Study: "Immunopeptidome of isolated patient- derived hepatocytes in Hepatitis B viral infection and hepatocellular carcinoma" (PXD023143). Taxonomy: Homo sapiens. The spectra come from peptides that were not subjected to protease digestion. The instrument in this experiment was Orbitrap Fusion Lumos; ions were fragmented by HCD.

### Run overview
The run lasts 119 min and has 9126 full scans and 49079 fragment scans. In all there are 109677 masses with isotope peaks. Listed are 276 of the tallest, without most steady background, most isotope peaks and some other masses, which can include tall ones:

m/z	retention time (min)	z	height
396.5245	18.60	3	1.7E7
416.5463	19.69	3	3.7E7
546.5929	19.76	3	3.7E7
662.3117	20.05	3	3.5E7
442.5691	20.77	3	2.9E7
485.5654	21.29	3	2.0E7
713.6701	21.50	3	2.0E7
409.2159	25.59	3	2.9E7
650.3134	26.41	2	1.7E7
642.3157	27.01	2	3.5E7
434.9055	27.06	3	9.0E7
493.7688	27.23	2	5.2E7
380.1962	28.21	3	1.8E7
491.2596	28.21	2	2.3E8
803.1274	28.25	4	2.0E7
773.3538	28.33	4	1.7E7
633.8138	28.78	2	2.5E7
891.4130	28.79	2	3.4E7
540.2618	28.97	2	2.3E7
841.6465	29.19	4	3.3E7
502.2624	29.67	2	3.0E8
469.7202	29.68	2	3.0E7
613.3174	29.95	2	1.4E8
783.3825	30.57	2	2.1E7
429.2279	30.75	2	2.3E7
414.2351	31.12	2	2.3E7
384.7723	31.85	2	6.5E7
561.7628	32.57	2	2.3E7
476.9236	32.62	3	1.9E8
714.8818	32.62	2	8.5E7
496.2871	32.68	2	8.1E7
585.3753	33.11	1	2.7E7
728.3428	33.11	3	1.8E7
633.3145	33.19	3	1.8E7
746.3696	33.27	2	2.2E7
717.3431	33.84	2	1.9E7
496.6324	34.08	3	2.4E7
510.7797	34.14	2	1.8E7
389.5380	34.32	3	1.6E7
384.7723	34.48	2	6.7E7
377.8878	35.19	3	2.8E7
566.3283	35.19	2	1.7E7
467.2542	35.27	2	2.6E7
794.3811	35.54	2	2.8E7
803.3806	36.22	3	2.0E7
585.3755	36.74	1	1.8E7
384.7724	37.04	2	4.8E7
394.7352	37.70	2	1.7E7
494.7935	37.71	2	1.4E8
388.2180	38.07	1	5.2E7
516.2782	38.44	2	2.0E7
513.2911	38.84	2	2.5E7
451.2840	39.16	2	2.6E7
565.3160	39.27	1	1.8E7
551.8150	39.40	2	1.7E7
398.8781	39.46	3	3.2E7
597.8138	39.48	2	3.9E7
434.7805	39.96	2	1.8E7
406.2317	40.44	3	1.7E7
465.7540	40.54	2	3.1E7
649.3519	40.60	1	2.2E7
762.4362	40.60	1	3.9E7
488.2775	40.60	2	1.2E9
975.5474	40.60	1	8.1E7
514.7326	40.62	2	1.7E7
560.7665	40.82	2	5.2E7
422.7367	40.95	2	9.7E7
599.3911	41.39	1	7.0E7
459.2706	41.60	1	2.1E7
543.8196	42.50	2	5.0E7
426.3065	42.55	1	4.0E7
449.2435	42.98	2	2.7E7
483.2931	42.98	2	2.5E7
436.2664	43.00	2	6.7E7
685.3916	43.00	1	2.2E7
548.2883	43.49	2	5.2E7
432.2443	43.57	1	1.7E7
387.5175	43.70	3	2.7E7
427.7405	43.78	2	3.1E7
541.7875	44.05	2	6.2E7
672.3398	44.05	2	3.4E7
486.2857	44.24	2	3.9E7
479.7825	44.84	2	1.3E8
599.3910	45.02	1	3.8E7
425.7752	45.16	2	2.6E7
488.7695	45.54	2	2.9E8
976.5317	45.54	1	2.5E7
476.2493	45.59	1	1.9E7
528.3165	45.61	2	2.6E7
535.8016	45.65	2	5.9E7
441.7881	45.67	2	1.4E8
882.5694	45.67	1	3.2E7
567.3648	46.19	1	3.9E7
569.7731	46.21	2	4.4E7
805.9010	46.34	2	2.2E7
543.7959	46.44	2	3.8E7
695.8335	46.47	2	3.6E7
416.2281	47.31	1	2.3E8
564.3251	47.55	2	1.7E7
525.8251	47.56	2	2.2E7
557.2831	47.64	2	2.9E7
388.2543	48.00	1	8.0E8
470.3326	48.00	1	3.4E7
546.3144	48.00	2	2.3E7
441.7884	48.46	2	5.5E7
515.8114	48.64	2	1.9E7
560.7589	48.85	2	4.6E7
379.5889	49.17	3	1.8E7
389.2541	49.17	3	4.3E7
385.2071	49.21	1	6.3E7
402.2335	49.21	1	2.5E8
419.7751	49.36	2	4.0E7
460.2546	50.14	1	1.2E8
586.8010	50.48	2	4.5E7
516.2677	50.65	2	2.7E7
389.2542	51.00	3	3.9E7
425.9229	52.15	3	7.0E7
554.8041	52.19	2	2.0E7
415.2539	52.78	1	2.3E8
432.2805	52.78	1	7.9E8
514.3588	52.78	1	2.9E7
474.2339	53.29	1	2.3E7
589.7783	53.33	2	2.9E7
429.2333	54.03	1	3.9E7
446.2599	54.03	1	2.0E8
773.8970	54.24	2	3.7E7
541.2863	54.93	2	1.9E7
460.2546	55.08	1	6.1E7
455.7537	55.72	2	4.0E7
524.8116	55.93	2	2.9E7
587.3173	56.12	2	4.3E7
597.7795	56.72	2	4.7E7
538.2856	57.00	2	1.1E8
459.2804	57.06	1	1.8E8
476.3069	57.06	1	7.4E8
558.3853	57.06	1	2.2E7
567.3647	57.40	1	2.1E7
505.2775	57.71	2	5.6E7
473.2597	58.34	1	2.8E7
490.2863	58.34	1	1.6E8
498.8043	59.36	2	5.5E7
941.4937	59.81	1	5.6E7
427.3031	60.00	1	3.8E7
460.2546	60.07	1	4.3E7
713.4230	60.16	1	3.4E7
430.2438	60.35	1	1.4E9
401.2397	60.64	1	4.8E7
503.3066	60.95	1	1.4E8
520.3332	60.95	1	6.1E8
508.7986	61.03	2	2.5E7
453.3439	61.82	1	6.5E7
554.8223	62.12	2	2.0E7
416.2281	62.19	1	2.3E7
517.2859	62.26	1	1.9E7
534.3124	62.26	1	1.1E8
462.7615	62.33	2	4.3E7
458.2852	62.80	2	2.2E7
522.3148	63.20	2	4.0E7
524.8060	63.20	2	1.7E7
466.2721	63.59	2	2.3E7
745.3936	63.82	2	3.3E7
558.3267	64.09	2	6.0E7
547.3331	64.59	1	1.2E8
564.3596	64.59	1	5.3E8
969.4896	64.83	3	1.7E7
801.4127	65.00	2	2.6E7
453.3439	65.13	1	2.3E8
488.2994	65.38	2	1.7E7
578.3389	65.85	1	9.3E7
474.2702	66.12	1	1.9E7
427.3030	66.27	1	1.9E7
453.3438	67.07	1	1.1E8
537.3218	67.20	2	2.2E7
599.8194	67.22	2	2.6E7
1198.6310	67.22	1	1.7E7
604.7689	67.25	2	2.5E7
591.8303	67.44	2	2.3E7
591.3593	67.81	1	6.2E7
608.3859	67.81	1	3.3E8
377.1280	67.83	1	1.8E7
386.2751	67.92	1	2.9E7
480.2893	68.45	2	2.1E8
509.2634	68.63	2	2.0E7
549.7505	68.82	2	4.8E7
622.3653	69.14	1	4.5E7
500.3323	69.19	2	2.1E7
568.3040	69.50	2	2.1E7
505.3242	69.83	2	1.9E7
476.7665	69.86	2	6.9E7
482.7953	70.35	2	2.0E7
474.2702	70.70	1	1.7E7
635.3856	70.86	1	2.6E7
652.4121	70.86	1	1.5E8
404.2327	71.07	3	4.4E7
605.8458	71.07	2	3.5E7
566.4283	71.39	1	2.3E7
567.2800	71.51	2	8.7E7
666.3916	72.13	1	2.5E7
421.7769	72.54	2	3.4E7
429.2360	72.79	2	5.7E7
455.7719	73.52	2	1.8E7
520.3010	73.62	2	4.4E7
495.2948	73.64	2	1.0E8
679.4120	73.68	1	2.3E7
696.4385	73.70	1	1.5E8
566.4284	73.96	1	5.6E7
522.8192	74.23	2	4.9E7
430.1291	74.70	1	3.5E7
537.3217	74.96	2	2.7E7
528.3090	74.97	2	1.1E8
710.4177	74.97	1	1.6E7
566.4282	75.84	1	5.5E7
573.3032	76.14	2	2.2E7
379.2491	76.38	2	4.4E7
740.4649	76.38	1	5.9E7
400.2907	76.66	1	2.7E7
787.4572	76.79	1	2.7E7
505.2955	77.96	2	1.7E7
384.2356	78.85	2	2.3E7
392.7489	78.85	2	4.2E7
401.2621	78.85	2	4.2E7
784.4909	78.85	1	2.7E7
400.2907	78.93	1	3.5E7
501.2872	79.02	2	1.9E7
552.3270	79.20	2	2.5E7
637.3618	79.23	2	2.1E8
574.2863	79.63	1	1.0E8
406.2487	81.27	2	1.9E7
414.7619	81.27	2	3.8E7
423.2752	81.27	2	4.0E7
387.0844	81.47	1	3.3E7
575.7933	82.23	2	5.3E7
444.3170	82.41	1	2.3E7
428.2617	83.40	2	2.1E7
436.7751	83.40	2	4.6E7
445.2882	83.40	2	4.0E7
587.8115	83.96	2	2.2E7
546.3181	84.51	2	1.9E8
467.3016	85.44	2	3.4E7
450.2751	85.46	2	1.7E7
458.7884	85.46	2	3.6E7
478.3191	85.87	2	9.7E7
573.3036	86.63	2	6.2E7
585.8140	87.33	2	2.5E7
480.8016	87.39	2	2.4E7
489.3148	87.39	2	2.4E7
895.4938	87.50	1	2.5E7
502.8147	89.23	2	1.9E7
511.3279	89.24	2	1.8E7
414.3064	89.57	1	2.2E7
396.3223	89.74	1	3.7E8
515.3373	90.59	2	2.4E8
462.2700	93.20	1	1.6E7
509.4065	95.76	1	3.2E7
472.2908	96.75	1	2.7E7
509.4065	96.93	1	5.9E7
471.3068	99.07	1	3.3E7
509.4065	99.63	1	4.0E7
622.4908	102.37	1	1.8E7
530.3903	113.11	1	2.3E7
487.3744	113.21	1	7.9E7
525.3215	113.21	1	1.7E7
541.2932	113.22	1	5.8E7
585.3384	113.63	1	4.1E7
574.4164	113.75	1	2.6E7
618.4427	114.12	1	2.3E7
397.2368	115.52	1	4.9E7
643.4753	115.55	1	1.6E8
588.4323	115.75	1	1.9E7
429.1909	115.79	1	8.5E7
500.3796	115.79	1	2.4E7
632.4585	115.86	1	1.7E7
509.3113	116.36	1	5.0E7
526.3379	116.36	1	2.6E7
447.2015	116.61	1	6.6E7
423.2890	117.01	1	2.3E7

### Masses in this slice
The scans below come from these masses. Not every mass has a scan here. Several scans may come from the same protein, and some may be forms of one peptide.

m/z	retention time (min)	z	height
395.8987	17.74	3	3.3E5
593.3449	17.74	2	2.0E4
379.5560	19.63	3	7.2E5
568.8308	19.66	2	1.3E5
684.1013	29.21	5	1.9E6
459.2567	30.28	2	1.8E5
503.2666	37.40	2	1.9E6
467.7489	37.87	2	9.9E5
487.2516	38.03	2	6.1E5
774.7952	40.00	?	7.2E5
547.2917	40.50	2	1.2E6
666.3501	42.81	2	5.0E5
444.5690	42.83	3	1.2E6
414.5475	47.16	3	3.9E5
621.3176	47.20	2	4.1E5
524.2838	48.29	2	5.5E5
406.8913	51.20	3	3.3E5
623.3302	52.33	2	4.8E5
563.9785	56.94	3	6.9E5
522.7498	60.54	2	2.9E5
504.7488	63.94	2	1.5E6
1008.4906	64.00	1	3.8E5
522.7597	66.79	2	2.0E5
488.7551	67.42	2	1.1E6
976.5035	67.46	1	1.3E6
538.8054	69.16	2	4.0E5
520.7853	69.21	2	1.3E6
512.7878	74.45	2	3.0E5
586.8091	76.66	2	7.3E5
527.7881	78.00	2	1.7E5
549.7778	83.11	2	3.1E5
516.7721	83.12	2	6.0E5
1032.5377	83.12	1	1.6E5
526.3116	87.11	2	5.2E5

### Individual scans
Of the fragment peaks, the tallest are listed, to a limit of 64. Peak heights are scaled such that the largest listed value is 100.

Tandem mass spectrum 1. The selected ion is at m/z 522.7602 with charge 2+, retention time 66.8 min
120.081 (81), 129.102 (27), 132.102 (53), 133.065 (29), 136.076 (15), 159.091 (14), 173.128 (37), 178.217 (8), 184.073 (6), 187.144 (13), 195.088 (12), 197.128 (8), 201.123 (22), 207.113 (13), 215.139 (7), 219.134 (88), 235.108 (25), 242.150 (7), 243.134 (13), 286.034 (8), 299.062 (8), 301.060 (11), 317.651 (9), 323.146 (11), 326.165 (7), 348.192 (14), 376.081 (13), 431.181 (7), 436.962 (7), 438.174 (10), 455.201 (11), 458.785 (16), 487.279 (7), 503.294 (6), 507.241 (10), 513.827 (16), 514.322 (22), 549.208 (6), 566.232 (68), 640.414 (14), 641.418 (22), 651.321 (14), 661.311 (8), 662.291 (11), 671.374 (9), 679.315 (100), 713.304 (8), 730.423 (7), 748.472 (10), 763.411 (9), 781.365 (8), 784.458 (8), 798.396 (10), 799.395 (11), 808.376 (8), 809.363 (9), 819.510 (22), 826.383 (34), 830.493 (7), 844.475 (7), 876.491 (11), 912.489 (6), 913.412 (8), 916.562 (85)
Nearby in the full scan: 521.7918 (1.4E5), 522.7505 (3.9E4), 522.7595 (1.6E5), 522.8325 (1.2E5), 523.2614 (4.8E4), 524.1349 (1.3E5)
Likeliest peptide: GHQDQIFSL 0.99
Assignments: {"imm. F": 120.081, "y1": 132.102, "b2": 195.088, "y2-H2O": 201.123, "int. FS-CO": 207.113, "y2": 219.134, "int. FS": 235.108, "int. QI": 242.150, "b3": 323.146, "y3-H2O": 348.192, "b4": 438.174, "b5-NH3": 549.208, "b5": 566.232, "a6": 651.321, "b6-H2O": 661.311, "b6-NH3": 662.291, "b6": 679.315, "b7-H2O": 808.376, "b7-NH3": 809.363, "b7": 826.383, "b8": 913.412}

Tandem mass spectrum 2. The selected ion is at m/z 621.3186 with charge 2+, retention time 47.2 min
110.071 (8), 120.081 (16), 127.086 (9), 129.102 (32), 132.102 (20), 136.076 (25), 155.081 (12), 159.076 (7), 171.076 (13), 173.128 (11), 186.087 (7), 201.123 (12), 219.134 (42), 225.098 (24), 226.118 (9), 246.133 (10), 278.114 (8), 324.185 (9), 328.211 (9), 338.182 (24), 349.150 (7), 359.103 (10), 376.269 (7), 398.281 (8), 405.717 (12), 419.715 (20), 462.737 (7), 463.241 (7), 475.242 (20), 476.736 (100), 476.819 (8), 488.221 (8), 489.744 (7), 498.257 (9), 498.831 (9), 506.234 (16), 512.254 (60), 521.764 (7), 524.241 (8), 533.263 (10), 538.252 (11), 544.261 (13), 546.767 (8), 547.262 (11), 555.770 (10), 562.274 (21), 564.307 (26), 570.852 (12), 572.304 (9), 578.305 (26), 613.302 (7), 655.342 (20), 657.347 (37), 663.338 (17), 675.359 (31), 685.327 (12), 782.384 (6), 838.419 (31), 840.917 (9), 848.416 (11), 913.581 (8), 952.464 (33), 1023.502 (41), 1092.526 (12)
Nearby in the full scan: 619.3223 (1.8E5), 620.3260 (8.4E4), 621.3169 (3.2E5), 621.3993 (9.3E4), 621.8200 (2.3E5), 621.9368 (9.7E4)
Likeliest peptide: SHIHSIYNASL 0.99
Assignments: {"imm. H": 110.071, "y1": 132.102, "imm. Y": 136.076, "int. AS": 159.076, "int. NA": 186.087, "y2-H2O": 201.123, "y2": 219.134, "b2": 225.098, "int. YN": 278.114, "b3": 338.182, "int. YNA": 349.150, "b7^2": 419.715, "b4": 475.242, "b8^2": 476.736, "b9^2": 512.254, "b5-H2O": 544.261, "b10-H2O^2": 546.767, "b10-NH3^2": 547.262, "b10^2": 555.770, "b5": 562.274, "b6-H2O": 657.347, "y6-NH3": 663.338, "b6": 675.359, "b7": 838.419, "b8": 952.464, "b9": 1023.502, "b10-H2O": 1092.526}

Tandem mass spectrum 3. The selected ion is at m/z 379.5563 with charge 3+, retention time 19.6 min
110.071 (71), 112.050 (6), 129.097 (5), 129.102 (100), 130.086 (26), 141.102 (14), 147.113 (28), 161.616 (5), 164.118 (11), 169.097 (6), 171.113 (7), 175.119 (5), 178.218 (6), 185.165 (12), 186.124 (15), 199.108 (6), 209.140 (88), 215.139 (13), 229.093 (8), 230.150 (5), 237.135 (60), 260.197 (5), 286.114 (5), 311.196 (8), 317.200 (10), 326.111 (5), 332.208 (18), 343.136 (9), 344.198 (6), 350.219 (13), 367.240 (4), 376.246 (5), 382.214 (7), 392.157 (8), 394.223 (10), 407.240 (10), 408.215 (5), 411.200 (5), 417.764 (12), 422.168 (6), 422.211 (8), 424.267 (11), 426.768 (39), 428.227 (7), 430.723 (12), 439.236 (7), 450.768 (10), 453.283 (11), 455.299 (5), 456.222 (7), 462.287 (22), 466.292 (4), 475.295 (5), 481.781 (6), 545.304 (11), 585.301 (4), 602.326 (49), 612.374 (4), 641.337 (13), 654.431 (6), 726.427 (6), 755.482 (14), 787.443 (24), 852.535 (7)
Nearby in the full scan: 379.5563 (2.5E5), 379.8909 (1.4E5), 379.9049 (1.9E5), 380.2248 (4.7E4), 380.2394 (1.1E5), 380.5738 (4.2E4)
Likeliest peptide: HVIGKGGNNIK 0.99
Assignments: {"imm. H": 110.071, "y1-H2O": 129.102, "y1-NH3": 130.086, "y1": 147.113, "int. IG": 171.113, "int. GK": 186.124, "a2": 209.140, "int. NN": 229.093, "b2": 237.135, "y2": 260.197, "int. GNN": 286.114, "b3-H2O": 332.208, "int. GGNN": 343.136, "b3": 350.219, "b8^2": 382.214, "y8^2": 394.223, "b4": 407.240, "b9-NH3^2": 430.723, "b9^2": 439.236, "y9^2": 450.768, "y5": 545.304, "y6-NH3": 585.301, "y6": 602.326, "y8": 787.443}

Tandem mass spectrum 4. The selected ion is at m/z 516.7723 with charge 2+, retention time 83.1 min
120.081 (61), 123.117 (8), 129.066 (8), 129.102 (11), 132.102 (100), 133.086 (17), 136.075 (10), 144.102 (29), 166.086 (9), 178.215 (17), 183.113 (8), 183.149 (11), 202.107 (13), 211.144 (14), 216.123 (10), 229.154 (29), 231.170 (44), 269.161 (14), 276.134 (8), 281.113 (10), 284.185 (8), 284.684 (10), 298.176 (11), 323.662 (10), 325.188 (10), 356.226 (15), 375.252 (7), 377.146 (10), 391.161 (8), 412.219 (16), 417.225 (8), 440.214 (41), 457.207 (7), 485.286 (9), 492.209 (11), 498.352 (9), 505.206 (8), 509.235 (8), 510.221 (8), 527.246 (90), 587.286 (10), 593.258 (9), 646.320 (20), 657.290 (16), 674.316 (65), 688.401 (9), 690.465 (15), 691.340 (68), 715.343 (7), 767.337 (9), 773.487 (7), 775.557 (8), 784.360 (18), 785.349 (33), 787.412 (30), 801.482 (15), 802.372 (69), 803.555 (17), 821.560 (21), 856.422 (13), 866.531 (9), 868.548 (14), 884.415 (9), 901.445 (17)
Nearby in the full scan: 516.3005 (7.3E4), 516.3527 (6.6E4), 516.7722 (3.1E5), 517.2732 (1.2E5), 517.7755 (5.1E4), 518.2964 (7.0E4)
Likeliest peptide: SPLNDFQVL 0.99
Assignments: {"imm. F": 120.081, "y1": 132.102, "int. PL-CO": 183.149, "int. PL": 211.144, "y2": 231.170, "int. FQ": 276.134, "b3": 298.176, "int. PLN": 325.188, "int. NDF": 377.146, "int. DFQ": 391.161, "b4": 412.219, "int. PLND": 440.214, "int. NDFQ": 505.206, "b5-H2O": 509.235, "b5-NH3": 510.221, "b5": 527.246, "int. PLNDF": 587.286, "a6": 646.320, "b6-NH3": 657.290, "b6": 674.316, "int. PLNDFQ": 715.343, "b7-H2O": 784.360, "b7-NH3": 785.349, "b7": 802.372, "b8-NH3": 884.415, "b8": 901.445}

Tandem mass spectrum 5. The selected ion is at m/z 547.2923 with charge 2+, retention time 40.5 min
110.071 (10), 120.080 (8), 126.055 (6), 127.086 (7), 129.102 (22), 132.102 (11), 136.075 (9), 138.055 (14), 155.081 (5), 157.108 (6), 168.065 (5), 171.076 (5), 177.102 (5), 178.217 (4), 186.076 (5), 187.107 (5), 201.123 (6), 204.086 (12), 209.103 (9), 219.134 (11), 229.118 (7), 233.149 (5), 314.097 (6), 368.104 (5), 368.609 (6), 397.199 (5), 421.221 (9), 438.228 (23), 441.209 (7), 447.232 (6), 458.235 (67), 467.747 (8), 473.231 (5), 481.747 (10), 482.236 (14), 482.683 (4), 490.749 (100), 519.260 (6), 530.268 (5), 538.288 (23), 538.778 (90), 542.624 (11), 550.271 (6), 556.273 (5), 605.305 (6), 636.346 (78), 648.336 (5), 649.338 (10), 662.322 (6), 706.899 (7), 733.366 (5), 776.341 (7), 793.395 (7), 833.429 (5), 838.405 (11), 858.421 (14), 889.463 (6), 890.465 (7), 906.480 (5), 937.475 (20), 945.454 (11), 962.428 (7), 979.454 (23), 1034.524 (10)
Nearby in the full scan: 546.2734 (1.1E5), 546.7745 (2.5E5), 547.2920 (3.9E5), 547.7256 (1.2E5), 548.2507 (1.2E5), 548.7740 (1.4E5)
Likeliest peptide: RVSDFGGRSL 0.99
Assignments: {"imm. F": 120.080, "y1": 132.102, "int. VS": 187.107, "y2-H2O": 201.123, "y2": 219.134, "b8^2": 438.228, "b4-NH3": 441.209, "b4": 458.235, "b9-NH3^2": 473.231, "b9^2": 481.747, "p-H2O^2": 538.288, "p-NH3^2": 538.778, "b5": 605.305, "y6": 636.346, "b6": 662.322, "y7-H2O": 733.366, "y8": 838.405, "b8-NH3": 858.421, "y9": 937.475, "b9-NH3": 945.454}

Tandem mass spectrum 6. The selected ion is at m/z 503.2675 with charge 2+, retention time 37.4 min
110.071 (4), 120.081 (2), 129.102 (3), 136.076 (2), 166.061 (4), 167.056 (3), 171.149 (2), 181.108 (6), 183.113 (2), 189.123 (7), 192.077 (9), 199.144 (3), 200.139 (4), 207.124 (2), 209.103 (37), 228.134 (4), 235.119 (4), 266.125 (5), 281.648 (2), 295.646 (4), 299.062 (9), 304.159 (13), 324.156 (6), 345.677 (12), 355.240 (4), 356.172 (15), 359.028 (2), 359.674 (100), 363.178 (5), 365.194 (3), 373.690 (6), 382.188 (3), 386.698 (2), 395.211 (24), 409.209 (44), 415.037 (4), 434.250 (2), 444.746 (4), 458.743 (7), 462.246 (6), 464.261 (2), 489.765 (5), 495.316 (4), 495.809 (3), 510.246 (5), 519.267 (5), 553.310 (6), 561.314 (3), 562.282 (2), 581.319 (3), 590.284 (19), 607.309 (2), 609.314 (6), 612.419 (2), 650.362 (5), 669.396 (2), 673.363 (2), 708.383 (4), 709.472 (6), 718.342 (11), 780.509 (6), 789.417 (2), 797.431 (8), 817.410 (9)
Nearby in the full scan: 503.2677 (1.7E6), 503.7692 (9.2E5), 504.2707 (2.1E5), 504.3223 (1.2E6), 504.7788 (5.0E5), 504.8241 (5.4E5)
Likeliest peptide: AHFPHQVVA 0.99
Assignments: {"imm. H": 110.071, "imm. F": 120.081, "int. VV-CO": 171.149, "a2": 181.108, "y2": 189.123, "int. VV": 199.144, "int. QV-CO": 200.139, "int. PH-CO": 207.124, "b2": 209.103, "int. QV": 228.134, "int. PH": 235.119, "int. HQ": 266.125, "b5^2": 295.646, "b3": 356.172, "b6^2": 359.674, "int. PHQ": 363.178, "int. HQV": 365.194, "int. HFP": 382.188, "b7^2": 409.209, "b8^2": 458.743, "int. PHQV": 462.246, "int. HQVV": 464.261, "int. FPHQ": 510.246, "y5": 553.310, "int. PHQVV": 561.314, "b5": 590.284, "y6": 650.362, "b6": 718.342, "a7": 789.417, "y7": 797.431, "b7": 817.410}

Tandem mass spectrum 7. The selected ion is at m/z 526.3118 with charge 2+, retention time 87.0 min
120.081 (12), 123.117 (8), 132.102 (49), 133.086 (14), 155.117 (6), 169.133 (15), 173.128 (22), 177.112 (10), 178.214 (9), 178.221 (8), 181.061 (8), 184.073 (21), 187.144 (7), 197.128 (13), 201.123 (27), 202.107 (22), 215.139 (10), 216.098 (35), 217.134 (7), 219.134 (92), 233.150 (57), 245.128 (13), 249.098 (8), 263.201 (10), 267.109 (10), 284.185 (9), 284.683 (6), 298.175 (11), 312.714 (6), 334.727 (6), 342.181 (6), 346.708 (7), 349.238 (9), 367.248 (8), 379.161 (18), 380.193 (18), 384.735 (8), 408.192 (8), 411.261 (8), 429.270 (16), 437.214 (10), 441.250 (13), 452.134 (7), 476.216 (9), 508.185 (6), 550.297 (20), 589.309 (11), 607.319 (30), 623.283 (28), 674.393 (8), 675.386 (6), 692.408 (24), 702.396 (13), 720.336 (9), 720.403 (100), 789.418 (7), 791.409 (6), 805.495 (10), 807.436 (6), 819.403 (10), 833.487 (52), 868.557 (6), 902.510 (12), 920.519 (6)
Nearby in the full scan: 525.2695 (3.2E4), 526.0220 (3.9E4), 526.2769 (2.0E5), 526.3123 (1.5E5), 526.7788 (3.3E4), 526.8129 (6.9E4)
Likeliest peptide: EHIGIGLLSL 0.99
Assignments: {"y1": 132.102, "y2-H2O": 201.123, "y2": 219.134, "b2-H2O": 249.098, "b2": 267.109, "b3": 380.193, "b4": 437.214, "b5": 550.297, "b6-H2O": 589.309, "b6": 607.319, "a7": 692.408, "b7-H2O": 702.396, "b7": 720.403, "a8": 805.495, "b8": 833.487, "b9-H2O": 902.510, "b9": 920.519}

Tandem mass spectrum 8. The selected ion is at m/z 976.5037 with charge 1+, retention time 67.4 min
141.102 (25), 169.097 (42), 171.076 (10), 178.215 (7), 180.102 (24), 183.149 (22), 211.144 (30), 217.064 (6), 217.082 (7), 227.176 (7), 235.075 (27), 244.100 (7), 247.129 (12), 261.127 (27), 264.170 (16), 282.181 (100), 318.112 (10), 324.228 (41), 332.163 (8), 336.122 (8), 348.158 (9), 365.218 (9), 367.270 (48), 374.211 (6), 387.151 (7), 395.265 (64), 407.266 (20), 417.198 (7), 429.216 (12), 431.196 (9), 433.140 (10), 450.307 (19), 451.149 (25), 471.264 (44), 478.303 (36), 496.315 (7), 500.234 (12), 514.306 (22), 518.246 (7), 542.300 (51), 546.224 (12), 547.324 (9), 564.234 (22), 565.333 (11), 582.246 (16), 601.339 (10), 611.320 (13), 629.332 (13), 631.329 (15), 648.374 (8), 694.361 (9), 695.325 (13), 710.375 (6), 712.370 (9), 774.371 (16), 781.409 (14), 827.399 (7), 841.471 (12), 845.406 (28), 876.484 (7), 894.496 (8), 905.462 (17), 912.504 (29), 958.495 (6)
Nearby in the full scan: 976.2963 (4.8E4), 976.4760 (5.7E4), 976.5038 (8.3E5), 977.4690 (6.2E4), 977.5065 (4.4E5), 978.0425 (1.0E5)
Likeliest peptide: APLLM(ox)STDL 0.99
Assignments: {"a2": 141.102, "b2": 169.097, "y2": 247.129, "b3": 282.181, "int. M(ox)ST-H2O": 318.112, "int. PLL": 324.228, "int. M(ox)ST": 336.122, "int. LM(ox)S": 348.158, "a4": 367.270, "int. LLM(ox)": 374.211, "b4": 395.265, "y4-H2O": 417.198, "int. M(ox)STD": 451.149, "int. PLLM(ox)": 471.264, "b5-CH4SO": 478.303, "a5": 514.306, "y5-CH4SO": 518.246, "b5": 542.300, "y5-H2O": 564.234, "b6-CH4SO": 565.333, "y5": 582.246, "a6": 601.339, "b6-H2O": 611.320, "b6": 629.332, "y6-CH4SO": 631.329, "y6": 695.325, "b7-H2O": 712.370, "b8-CH4SO": 781.409, "b8-H2O": 827.399, "y8-CH4SO": 841.471, "b8": 845.406, "y8": 905.462, "p-CH4SO": 912.504, "p-H2O": 958.495}

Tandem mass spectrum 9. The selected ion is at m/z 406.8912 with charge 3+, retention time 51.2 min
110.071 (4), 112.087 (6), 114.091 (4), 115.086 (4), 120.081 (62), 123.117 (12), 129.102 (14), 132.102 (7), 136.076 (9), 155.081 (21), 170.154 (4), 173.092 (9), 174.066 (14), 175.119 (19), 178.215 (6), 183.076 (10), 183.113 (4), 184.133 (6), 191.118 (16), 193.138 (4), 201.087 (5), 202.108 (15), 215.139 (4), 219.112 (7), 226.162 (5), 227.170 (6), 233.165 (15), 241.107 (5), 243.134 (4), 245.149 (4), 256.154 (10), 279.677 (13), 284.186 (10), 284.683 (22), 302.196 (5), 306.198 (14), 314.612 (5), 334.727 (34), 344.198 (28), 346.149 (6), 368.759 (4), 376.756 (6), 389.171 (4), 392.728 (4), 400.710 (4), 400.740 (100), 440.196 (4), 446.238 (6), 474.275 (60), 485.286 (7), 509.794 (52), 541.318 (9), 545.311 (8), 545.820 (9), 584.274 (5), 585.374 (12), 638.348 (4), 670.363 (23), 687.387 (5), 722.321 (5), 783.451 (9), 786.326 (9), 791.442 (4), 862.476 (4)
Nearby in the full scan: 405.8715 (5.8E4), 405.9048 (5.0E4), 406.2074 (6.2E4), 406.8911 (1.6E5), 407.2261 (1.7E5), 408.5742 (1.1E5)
Likeliest peptide: EAAFIENLRR 0.99
Assignments: {"imm. R-NH3": 112.087, "imm. F": 120.081, "a2": 173.092, "y1": 175.119, "b2-H2O": 183.076, "int. AF-CO": 191.118, "b2": 201.087, "int. IE-CO": 215.139, "int. AF": 219.112, "int. IE": 243.134, "y4^2": 279.677, "y5^2": 344.198, "y6^2": 400.740, "y7^2": 474.275, "y8^2": 509.794, "y4-NH3": 541.318, "y9^2": 545.311, "y5-NH3": 670.363, "y5": 687.387, "y6-NH3": 783.451}

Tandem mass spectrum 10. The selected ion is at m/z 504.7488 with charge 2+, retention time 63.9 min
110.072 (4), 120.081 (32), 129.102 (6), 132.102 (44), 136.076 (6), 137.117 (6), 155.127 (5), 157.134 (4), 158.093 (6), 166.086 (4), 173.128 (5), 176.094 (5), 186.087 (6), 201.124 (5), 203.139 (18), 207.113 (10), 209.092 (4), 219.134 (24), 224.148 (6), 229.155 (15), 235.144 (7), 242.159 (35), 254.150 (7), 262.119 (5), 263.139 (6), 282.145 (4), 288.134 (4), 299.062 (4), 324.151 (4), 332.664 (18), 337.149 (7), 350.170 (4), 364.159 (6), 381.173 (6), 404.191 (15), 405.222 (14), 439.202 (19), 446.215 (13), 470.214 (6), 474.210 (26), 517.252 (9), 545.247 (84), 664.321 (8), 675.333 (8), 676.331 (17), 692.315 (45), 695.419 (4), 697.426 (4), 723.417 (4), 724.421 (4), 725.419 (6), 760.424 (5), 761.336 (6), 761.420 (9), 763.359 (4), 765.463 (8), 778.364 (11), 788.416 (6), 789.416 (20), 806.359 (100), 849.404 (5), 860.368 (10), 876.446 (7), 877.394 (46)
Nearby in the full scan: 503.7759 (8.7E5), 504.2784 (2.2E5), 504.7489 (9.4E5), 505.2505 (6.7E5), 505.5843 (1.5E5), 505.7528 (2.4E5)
Likeliest peptide: (pyro)-QPQHAFNAL 0.99
Assignments: {"imm. H": 110.072, "imm. F": 120.081, "y1": 132.102, "int. NA-CO": 158.093, "int. NA": 186.087, "y2": 203.139, "b2": 209.092, "int. FN": 262.119, "b3": 337.149, "int. AFNA": 404.191, "b8^2": 439.202, "a4": 446.215, "int. HAFN": 470.214, "b4": 474.210, "a5": 517.252, "b5": 545.247, "a6": 664.321, "b6": 692.315, "a7": 778.364, "b7": 806.359, "a8": 849.404, "b8-NH3": 860.368, "b8": 877.394}

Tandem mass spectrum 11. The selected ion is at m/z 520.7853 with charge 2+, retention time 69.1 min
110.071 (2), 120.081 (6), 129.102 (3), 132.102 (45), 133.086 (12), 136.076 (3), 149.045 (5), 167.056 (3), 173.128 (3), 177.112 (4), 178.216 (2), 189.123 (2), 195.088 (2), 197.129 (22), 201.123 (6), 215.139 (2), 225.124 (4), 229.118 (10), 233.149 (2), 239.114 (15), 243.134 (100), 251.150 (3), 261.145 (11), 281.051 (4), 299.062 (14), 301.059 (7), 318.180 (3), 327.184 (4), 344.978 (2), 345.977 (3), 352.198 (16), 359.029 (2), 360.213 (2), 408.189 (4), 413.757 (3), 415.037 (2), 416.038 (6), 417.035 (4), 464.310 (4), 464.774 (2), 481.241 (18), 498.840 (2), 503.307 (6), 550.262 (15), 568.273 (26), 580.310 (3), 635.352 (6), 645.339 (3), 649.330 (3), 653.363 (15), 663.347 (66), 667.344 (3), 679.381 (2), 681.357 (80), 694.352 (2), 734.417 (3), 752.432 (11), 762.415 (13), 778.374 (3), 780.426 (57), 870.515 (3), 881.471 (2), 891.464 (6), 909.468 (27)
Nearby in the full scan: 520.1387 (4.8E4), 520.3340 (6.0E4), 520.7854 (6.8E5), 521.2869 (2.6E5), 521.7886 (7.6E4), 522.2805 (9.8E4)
Likeliest peptide: THLESLVEL 0.99
Assignments: {"imm. H": 110.071, "y1": 132.102, "int. SL-CO": 173.128, "int. SL": 201.123, "int. VE": 229.118, "b2": 239.114, "y2-H2O": 243.134, "int. HL": 251.150, "y2": 261.145, "b3": 352.198, "y3": 360.213, "b4": 481.241, "b5-H2O": 550.262, "b5": 568.273, "a6": 653.363, "b6-H2O": 663.347, "b6": 681.357, "a7": 752.432, "b7-H2O": 762.415, "b7": 780.426, "a8": 881.471, "b8-H2O": 891.464, "b8": 909.468}

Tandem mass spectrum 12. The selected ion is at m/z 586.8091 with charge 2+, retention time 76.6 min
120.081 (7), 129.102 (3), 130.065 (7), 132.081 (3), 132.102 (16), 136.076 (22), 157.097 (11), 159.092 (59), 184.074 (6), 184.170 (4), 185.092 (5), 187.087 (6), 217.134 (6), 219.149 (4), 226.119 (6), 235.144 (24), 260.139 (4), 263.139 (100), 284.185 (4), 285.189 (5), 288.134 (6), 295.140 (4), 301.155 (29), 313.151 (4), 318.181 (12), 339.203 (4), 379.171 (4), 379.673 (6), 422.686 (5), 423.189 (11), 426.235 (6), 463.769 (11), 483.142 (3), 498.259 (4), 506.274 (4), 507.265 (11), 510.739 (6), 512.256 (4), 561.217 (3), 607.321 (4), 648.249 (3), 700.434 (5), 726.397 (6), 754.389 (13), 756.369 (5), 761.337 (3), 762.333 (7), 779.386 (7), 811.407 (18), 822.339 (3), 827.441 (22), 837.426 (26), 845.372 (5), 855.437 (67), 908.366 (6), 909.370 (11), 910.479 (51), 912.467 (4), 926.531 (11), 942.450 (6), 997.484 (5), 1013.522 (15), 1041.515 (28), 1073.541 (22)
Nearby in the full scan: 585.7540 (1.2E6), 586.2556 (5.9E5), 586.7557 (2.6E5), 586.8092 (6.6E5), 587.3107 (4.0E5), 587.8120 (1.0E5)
Likeliest peptide: VYSRTFTWL 0.99
Assignments: {"imm. F": 120.081, "y1": 132.102, "imm. Y": 136.076, "imm. W": 159.092, "a2": 235.144, "int. TW-CO": 260.139, "b2": 263.139, "int. TW": 288.134, "y2": 318.181, "b4": 506.274, "b8-H2O^2": 512.256, "b5": 607.321, "a6": 726.397, "b6": 754.389, "a7": 827.441, "b7-H2O": 837.426, "b7": 855.437, "y7": 910.479, "a8": 1013.522, "b8": 1041.515, "y8": 1073.541}

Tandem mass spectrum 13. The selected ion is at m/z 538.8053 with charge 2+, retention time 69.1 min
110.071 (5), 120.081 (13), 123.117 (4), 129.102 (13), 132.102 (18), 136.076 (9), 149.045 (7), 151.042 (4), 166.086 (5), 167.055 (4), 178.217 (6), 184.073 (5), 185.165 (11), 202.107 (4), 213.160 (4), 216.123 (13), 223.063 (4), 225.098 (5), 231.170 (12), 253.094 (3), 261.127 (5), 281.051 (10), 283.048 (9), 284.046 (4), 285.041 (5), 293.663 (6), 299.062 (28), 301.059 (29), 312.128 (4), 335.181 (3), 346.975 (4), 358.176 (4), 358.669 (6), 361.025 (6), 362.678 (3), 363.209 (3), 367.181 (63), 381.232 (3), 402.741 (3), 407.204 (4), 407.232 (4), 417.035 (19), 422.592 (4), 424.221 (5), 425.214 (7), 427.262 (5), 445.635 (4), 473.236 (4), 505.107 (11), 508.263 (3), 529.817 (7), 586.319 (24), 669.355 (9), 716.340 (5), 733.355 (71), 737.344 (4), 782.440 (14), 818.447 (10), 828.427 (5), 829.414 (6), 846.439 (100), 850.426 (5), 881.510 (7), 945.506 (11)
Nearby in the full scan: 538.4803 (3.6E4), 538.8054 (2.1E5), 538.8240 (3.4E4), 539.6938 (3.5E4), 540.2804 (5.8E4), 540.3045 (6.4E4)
Likeliest peptide: KTNEIM(ox)LVL 0.99
Assignments: {"y1": 132.102, "y2-H2O": 213.160, "y2": 231.170, "int. IM(ox)": 261.127, "b5^2": 293.663, "b6-H2O^2": 358.176, "b6-NH3^2": 358.669, "b6^2": 367.181, "b4": 473.236, "b5": 586.319, "b6-CH4SO": 669.355, "b6": 733.355, "b7-CH4SO": 782.440, "a7": 818.447, "b7-H2O": 828.427, "b7-NH3": 829.414, "b7": 846.439, "b8-CH4SO": 881.510, "b8": 945.506}

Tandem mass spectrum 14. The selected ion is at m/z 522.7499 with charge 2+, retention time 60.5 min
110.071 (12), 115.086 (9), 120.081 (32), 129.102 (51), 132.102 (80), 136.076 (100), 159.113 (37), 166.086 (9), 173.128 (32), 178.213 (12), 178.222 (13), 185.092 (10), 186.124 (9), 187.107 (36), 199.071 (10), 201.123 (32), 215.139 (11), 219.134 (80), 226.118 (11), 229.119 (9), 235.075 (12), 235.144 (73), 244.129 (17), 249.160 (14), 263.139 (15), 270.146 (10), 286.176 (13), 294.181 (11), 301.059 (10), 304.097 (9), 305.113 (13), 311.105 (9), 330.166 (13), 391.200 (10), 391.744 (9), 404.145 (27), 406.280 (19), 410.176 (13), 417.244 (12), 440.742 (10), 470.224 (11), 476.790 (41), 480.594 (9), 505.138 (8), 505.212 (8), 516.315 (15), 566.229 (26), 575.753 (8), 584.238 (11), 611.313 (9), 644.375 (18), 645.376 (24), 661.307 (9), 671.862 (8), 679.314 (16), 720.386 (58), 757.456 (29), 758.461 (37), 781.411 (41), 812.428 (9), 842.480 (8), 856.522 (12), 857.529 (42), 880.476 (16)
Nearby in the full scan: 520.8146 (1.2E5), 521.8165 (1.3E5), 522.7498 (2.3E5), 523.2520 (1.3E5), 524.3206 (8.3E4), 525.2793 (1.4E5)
Likeliest peptide: VYM(ox)SSIESL 0.90
Assignments: {"y1": 132.102, "imm. Y": 136.076, "y2-H2O": 201.123, "y2": 219.134, "a2": 235.144, "b2": 263.139, "y3-H2O": 330.166, "b3": 410.176, "b5-H2O": 566.229, "b5": 584.238, "b6-H2O": 679.314}

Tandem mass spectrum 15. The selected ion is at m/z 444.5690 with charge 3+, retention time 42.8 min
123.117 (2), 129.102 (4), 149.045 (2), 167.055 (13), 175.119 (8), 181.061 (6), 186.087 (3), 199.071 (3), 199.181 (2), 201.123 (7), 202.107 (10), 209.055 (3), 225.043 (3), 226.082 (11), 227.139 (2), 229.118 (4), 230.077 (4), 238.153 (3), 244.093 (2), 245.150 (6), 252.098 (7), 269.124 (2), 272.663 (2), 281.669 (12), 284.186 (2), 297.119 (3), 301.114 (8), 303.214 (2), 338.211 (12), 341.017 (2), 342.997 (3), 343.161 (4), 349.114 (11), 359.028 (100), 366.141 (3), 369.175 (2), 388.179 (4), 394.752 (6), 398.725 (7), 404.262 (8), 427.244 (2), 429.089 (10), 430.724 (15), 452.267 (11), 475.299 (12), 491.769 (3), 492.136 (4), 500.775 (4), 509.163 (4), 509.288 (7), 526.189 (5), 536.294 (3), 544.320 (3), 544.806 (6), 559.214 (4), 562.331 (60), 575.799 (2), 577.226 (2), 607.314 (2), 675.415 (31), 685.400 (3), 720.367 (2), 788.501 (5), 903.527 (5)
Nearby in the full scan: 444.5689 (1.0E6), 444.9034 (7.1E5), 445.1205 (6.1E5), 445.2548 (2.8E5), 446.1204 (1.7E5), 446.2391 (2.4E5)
Likeliest peptide: ENANDLLSATKR 0.99
Assignments: {"y1": 175.119, "int. NA": 186.087, "int. LS": 201.123, "b2-H2O": 226.082, "int. DL": 229.118, "int. ND": 230.077, "y4^2": 238.153, "b2": 244.093, "y5-H2O^2": 272.663, "y5^2": 281.669, "b3-H2O": 297.119, "int. AND": 301.114, "y2": 303.214, "y6^2": 338.211, "int. NDL": 343.161, "y7^2": 394.752, "y3": 404.262, "y8^2": 452.267, "y4": 475.299, "y9-NH3^2": 500.775, "y9^2": 509.288, "b5-H2O": 526.189, "y10-NH3^2": 536.294, "y5-H2O": 544.320, "y10^2": 544.806, "y5": 562.331, "y6": 675.415, "y7": 788.501, "y8": 903.527}

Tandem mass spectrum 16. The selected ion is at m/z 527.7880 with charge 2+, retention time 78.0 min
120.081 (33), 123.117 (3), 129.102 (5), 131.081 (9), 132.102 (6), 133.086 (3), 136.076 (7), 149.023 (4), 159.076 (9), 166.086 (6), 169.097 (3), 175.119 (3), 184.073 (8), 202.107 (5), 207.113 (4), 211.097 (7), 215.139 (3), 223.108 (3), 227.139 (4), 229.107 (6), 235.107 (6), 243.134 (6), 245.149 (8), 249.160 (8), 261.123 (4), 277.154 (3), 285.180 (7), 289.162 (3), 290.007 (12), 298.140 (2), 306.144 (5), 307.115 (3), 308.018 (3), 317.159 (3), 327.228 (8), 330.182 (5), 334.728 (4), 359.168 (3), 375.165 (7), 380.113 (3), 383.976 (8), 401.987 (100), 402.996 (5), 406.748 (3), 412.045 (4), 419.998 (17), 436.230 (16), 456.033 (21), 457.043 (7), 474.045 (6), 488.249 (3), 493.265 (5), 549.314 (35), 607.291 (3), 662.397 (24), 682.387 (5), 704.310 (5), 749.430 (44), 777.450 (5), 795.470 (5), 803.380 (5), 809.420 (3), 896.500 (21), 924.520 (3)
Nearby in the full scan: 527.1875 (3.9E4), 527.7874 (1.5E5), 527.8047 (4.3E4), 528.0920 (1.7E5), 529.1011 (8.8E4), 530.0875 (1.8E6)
Likeliest peptide: SAFSILFNR 0.99
Assignments: {"imm. F": 120.081, "a2": 131.081, "b2": 159.076, "y1": 175.119, "y2": 289.162, "b3": 306.144, "b4-H2O": 375.165, "y3": 436.230, "b5-H2O": 488.249, "y4": 549.314, "y5": 662.397, "y6": 749.430, "y7": 896.500}

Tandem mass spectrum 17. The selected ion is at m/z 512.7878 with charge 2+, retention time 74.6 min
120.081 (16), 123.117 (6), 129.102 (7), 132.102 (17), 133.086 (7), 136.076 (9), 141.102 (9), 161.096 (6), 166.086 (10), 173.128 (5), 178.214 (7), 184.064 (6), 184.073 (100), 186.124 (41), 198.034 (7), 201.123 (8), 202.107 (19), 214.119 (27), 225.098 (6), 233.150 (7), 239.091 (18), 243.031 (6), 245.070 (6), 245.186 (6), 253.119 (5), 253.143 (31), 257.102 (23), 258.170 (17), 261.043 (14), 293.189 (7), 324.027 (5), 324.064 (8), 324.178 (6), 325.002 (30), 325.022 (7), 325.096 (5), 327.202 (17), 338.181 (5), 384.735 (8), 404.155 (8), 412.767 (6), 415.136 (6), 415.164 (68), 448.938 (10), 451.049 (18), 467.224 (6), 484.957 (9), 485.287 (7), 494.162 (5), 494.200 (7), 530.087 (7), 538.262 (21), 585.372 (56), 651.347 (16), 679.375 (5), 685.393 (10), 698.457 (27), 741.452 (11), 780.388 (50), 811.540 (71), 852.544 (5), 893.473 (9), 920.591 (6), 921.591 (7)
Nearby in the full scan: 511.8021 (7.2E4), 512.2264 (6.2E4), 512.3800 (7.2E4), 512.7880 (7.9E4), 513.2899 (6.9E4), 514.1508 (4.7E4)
Likeliest peptide: SHLEALEIL 0.90
Assignments: {"y1": 132.102, "b2": 225.098, "y2": 245.186, "b3": 338.181, "b4": 467.224, "b5": 538.262, "b6": 651.347, "b7": 780.388, "b8": 893.473}

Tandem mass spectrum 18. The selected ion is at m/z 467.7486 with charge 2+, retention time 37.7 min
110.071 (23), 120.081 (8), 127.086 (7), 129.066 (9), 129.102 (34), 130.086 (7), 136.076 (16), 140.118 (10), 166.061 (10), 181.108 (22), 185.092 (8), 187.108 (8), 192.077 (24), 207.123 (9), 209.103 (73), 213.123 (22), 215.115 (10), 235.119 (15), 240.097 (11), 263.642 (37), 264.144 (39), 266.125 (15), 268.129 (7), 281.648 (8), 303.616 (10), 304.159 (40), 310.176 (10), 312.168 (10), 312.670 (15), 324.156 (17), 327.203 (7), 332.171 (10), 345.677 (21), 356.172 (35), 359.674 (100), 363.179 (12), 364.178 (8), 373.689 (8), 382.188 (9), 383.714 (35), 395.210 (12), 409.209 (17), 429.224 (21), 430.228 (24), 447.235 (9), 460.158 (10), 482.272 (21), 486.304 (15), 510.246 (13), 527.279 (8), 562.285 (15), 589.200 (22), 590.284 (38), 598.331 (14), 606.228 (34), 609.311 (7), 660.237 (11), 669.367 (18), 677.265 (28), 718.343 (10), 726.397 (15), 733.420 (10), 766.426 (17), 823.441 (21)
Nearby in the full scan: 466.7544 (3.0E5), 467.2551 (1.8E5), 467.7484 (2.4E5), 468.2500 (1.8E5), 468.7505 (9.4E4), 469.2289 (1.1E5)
Relative to scan 6, this peptide measures about 71.04 Da lighter. Shared peaks include that scan's b2, b3, b5, b6, b6^2 and b7^2. Moved by the same mass: that scan's y5 to 482.272 (y4 here), y7 to 726.397 (y6 here).
Likeliest peptide: AHFPHQVV 0.99
Assignments: {"imm. H": 110.071, "imm. F": 120.081, "a2": 181.108, "b2": 209.103, "y3-H2O": 327.203, "b3": 356.172, "b6^2": 359.674, "int. PHQ": 363.179, "int. HFP": 382.188, "b7^2": 409.209, "y4": 482.272, "int. FPHQ": 510.246, "a5": 562.285, "b5": 590.284, "b6": 718.343, "y6": 726.397}

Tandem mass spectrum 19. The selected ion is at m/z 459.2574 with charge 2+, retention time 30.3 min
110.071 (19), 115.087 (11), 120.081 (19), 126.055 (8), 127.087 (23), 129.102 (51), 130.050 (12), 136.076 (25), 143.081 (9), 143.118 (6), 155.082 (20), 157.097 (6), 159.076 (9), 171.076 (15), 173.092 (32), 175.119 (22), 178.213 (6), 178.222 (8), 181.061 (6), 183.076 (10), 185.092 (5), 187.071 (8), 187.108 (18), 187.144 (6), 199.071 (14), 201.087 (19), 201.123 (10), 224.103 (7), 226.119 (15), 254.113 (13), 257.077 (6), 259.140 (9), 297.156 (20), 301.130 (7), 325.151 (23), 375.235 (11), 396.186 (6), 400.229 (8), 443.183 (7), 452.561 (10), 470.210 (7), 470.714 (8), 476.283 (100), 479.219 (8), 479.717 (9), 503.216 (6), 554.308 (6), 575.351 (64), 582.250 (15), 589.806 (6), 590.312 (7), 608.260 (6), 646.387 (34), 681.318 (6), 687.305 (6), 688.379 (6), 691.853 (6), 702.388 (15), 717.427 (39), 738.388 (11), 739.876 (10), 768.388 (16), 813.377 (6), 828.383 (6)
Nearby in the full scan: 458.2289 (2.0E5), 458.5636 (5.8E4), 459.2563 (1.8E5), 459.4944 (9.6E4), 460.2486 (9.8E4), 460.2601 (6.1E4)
Likeliest peptide: EAAAVTVTR 0.99
Assignments: {"a2": 173.092, "y1": 175.119, "b2-H2O": 183.076, "b2": 201.087, "b3-H2O": 254.113, "y2-NH3": 259.140, "b4-H2O": 325.151, "y3": 375.235, "y4": 476.283, "y5": 575.351, "y6": 646.387, "y7": 717.427}

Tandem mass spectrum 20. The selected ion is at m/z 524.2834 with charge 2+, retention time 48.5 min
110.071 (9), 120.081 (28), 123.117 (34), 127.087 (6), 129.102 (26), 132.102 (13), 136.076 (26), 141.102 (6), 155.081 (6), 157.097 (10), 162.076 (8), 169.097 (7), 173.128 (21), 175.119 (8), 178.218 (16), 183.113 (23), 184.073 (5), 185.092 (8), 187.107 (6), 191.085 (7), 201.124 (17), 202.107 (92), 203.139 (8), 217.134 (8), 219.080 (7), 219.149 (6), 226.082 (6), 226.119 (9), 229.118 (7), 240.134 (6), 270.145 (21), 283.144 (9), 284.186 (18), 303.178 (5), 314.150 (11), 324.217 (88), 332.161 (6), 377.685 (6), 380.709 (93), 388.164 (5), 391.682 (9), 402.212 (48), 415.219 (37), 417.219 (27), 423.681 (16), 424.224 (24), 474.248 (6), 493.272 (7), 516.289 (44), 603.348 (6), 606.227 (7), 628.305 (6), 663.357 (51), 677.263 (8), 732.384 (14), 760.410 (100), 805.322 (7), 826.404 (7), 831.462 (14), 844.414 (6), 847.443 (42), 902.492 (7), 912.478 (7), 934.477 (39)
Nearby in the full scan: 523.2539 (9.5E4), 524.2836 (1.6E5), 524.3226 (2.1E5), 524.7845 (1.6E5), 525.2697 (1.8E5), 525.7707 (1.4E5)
Likeliest peptide: LSSPFVNQR 0.99
Assignments: {"imm. F": 120.081, "int. SP-CO": 157.097, "a2": 173.128, "y1": 175.119, "b2-H2O": 183.113, "int. SP": 185.092, "b2": 201.124, "b3-H2O": 270.145, "y2": 303.178, "int. SPF-H2O": 314.150, "int. SPF": 332.161, "y6^2": 380.709, "y7-H2O^2": 415.219, "y3": 417.219, "y7^2": 424.224, "y4": 516.289, "y5": 663.357, "y6": 760.410, "y7": 847.443, "y8": 934.477}

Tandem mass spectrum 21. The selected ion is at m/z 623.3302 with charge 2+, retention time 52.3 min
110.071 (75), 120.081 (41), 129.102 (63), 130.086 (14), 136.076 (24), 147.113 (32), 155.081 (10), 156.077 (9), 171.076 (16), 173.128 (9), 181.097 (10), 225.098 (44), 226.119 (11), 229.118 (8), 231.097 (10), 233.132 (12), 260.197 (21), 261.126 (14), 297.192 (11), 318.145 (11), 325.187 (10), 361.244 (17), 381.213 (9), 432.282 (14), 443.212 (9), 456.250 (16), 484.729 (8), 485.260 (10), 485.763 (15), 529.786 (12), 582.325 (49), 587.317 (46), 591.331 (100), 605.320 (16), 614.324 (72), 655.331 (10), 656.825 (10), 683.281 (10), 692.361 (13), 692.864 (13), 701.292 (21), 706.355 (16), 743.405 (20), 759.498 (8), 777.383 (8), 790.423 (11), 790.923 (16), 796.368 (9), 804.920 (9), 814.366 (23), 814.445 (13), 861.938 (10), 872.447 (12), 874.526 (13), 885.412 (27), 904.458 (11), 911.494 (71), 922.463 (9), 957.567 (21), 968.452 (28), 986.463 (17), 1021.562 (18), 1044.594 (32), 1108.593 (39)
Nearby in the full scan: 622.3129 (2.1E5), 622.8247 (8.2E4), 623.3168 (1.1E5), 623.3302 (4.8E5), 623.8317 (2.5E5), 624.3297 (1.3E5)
Likeliest peptide: HSM(ox)DTLLATLK 0.99
Assignments: {"imm. H": 110.071, "y1-H2O": 129.102, "y1-NH3": 130.086, "y1": 147.113, "b2": 225.098, "y2": 260.197, "y3": 361.244, "y4": 432.282, "b8^2": 443.212, "b9-H2O^2": 484.729, "p-CH4SO^2": 591.331, "p-H2O^2": 614.324, "b6-H2O": 683.281, "b6": 701.292, "y7": 759.498, "b7-H2O": 796.368, "y8": 874.526, "b8": 885.412, "b9-CH4SO": 922.463, "y9-CH4SO": 957.567, "b9-H2O": 968.452, "b9": 986.463, "y9": 1021.562, "y10-CH4SO": 1044.594, "y10": 1108.593}

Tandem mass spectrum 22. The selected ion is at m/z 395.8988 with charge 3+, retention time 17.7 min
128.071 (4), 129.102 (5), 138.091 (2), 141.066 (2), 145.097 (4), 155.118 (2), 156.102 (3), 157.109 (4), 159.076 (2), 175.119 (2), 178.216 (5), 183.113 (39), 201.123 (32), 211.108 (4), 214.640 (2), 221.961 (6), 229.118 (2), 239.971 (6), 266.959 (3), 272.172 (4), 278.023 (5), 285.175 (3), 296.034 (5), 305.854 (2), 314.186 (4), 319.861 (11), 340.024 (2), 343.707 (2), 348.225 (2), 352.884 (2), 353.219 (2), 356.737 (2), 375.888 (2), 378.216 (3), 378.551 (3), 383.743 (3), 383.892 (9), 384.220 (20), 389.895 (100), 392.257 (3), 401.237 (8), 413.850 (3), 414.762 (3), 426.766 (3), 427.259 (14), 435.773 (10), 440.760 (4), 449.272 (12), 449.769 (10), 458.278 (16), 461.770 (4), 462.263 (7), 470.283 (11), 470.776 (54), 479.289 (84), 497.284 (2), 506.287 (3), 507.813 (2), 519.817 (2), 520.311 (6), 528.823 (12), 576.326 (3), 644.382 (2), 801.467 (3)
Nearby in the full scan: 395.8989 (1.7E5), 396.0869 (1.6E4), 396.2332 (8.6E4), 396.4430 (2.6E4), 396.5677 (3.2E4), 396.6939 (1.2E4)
Likeliest peptide: EVSSAKRRPR 0.99
Assignments: {"int. SA-H2O": 141.066, "y1-H2O": 157.109, "int. SA": 159.076, "y1": 175.119, "a2": 201.123, "b2-H2O": 211.108, "y3^2": 214.640, "b2": 229.118, "y2": 272.172, "y8^3": 319.861, "y5-NH3^2": 348.225, "y9^3": 352.884, "y9^3 M+1": 353.219, "y5^2": 356.737, "y6-NH3^2": 383.743, "p-H2O^3": 389.895, "y6^2": 392.257, "y7-H2O^2": 426.766, "y7-NH3^2": 427.259, "y7^2": 435.773, "y8-H2O^2": 470.283, "y8-NH3^2": 470.776, "y8^2": 479.289, "b9-H2O^2": 497.284, "b9^2": 506.287, "y9-H2O^2": 519.817, "y9-NH3^2": 520.311, "y9^2": 528.823}

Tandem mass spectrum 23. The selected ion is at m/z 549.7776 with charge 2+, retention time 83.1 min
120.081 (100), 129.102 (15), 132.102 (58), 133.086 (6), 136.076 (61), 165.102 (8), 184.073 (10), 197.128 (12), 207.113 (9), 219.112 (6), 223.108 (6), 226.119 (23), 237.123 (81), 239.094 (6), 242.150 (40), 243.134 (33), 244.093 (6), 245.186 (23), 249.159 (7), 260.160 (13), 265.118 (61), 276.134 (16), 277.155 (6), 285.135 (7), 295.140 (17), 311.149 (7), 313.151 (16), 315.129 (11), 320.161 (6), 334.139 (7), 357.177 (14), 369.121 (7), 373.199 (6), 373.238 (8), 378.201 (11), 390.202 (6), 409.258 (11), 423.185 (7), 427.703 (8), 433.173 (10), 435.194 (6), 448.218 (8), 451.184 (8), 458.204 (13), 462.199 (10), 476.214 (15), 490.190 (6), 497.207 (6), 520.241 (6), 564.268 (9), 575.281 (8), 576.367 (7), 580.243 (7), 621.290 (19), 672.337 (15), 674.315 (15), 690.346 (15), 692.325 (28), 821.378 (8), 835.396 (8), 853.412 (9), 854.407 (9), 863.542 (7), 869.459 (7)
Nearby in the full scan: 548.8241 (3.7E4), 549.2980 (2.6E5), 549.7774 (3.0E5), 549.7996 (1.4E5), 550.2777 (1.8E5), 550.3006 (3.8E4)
Likeliest peptide: TYIQDAFQL 0.99
Assignments: {"imm. F": 120.081, "y1": 132.102, "imm. Y": 136.076, "int. AF": 219.112, "a2": 237.123, "y2-H2O": 242.150, "y2-NH3": 243.134, "int. QD": 244.093, "int. YI-CO": 249.159, "y2": 260.160, "b2": 265.118, "int. FQ": 276.134, "int. YI": 277.155, "int. QDA": 315.129, "int. DAF": 334.139, "int. IQD": 357.177, "b3": 378.201, "y3-NH3": 390.202, "int. QDAF": 462.199, "int. YIQD": 520.241, "y5-H2O": 575.281, "b5": 621.290, "b6-H2O": 674.315, "b6": 692.325, "b7-H2O": 821.378}

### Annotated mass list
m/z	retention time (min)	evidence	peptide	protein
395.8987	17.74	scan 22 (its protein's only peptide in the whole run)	EVSSAKRRPR	LEAP2 (rests on one peptide)
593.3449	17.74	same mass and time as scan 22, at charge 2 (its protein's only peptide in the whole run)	EVSSAKRRPR	LEAP2 (rests on one peptide)
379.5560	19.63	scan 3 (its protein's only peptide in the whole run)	HVIGKGGNNIK	BICC1 (rests on one peptide)
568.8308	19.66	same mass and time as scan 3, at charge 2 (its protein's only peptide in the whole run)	HVIGKGGNNIK	BICC1 (rests on one peptide)
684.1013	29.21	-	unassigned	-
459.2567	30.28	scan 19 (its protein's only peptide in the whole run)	EAAAVTVTR	ENGASE (rests on one peptide)
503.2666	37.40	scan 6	AHFPHQVVA	G6PC1
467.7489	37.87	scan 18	AHFPHQVV	G6PC1
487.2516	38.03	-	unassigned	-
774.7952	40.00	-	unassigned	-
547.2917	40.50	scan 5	RVSDFGGRSL	RPA1
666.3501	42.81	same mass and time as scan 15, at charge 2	ENANDLLSATKR	TPR
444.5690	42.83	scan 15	ENANDLLSATKR	TPR
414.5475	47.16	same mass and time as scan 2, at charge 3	SHIHSIYNASL	G6PC1
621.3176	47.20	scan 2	SHIHSIYNASL	G6PC1
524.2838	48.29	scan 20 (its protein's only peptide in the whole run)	LSSPFVNQR	TLCD4 (rests on one peptide)
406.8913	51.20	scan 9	EAAFIENLRR	MYO1C
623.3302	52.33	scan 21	HSM(ox)DTLLATLK	ATOX1
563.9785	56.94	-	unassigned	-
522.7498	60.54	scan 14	VYM(ox)SSIESL	FAM114A1
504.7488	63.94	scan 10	(pyro)-QPQHAFNAL	CITED2
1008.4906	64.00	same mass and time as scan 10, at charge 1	(pyro)-QPQHAFNAL	CITED2
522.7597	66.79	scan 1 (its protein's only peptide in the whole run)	GHQDQIFSL	CORO7 (rests on one peptide)
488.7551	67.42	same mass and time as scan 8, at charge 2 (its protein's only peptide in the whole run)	APLLM(ox)STDL	NAGA (rests on one peptide)
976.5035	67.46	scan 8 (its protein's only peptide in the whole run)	APLLM(ox)STDL	NAGA (rests on one peptide)
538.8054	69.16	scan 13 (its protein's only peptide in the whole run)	KTNEIM(ox)LVL	GPR34 (rests on one peptide)
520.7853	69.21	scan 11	THLESLVEL	PSME4
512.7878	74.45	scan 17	SHLEALEIL	FAM114A1
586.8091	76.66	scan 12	VYSRTFTWL	MYO1C
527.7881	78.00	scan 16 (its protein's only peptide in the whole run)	SAFSILFNR	PLA2G4A (rests on one peptide)
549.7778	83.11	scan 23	TYIQDAFQL	FAM114A1
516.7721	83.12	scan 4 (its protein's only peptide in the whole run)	SPLNDFQVL	MST1 (rests on one peptide)
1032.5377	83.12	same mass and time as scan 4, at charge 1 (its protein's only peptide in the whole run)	SPLNDFQVL	MST1 (rests on one peptide)
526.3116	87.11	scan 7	EHIGIGLLSL	PSME4

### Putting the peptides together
- Scans 2, 6 and 18: 3 peptides of Glucose-6-phosphatase catalytic subunit 1 (G6PC1, P35575). These scans cover residues 175-183 and 196-206 of its 357 residues.
- Scans 7 and 11: 2 peptides of Proteasome activator complex subunit 4 (PSME4, Q14997). These scans cover residues 576-584 and 1164-1173 of its 1843 residues.
- Scans 9 and 12: 2 peptides of Unconventional myosin-Ic (MYO1C, O00159). These scans cover residues 60-69 and 385-393 of its 1063 residues.
- Scans 14, 17 and 23: 3 peptides of Protein NOXP20 (FAM114A1, Q8IWE2). These scans cover residues 300-308, 443-451 and 536-544 of its 563 residues.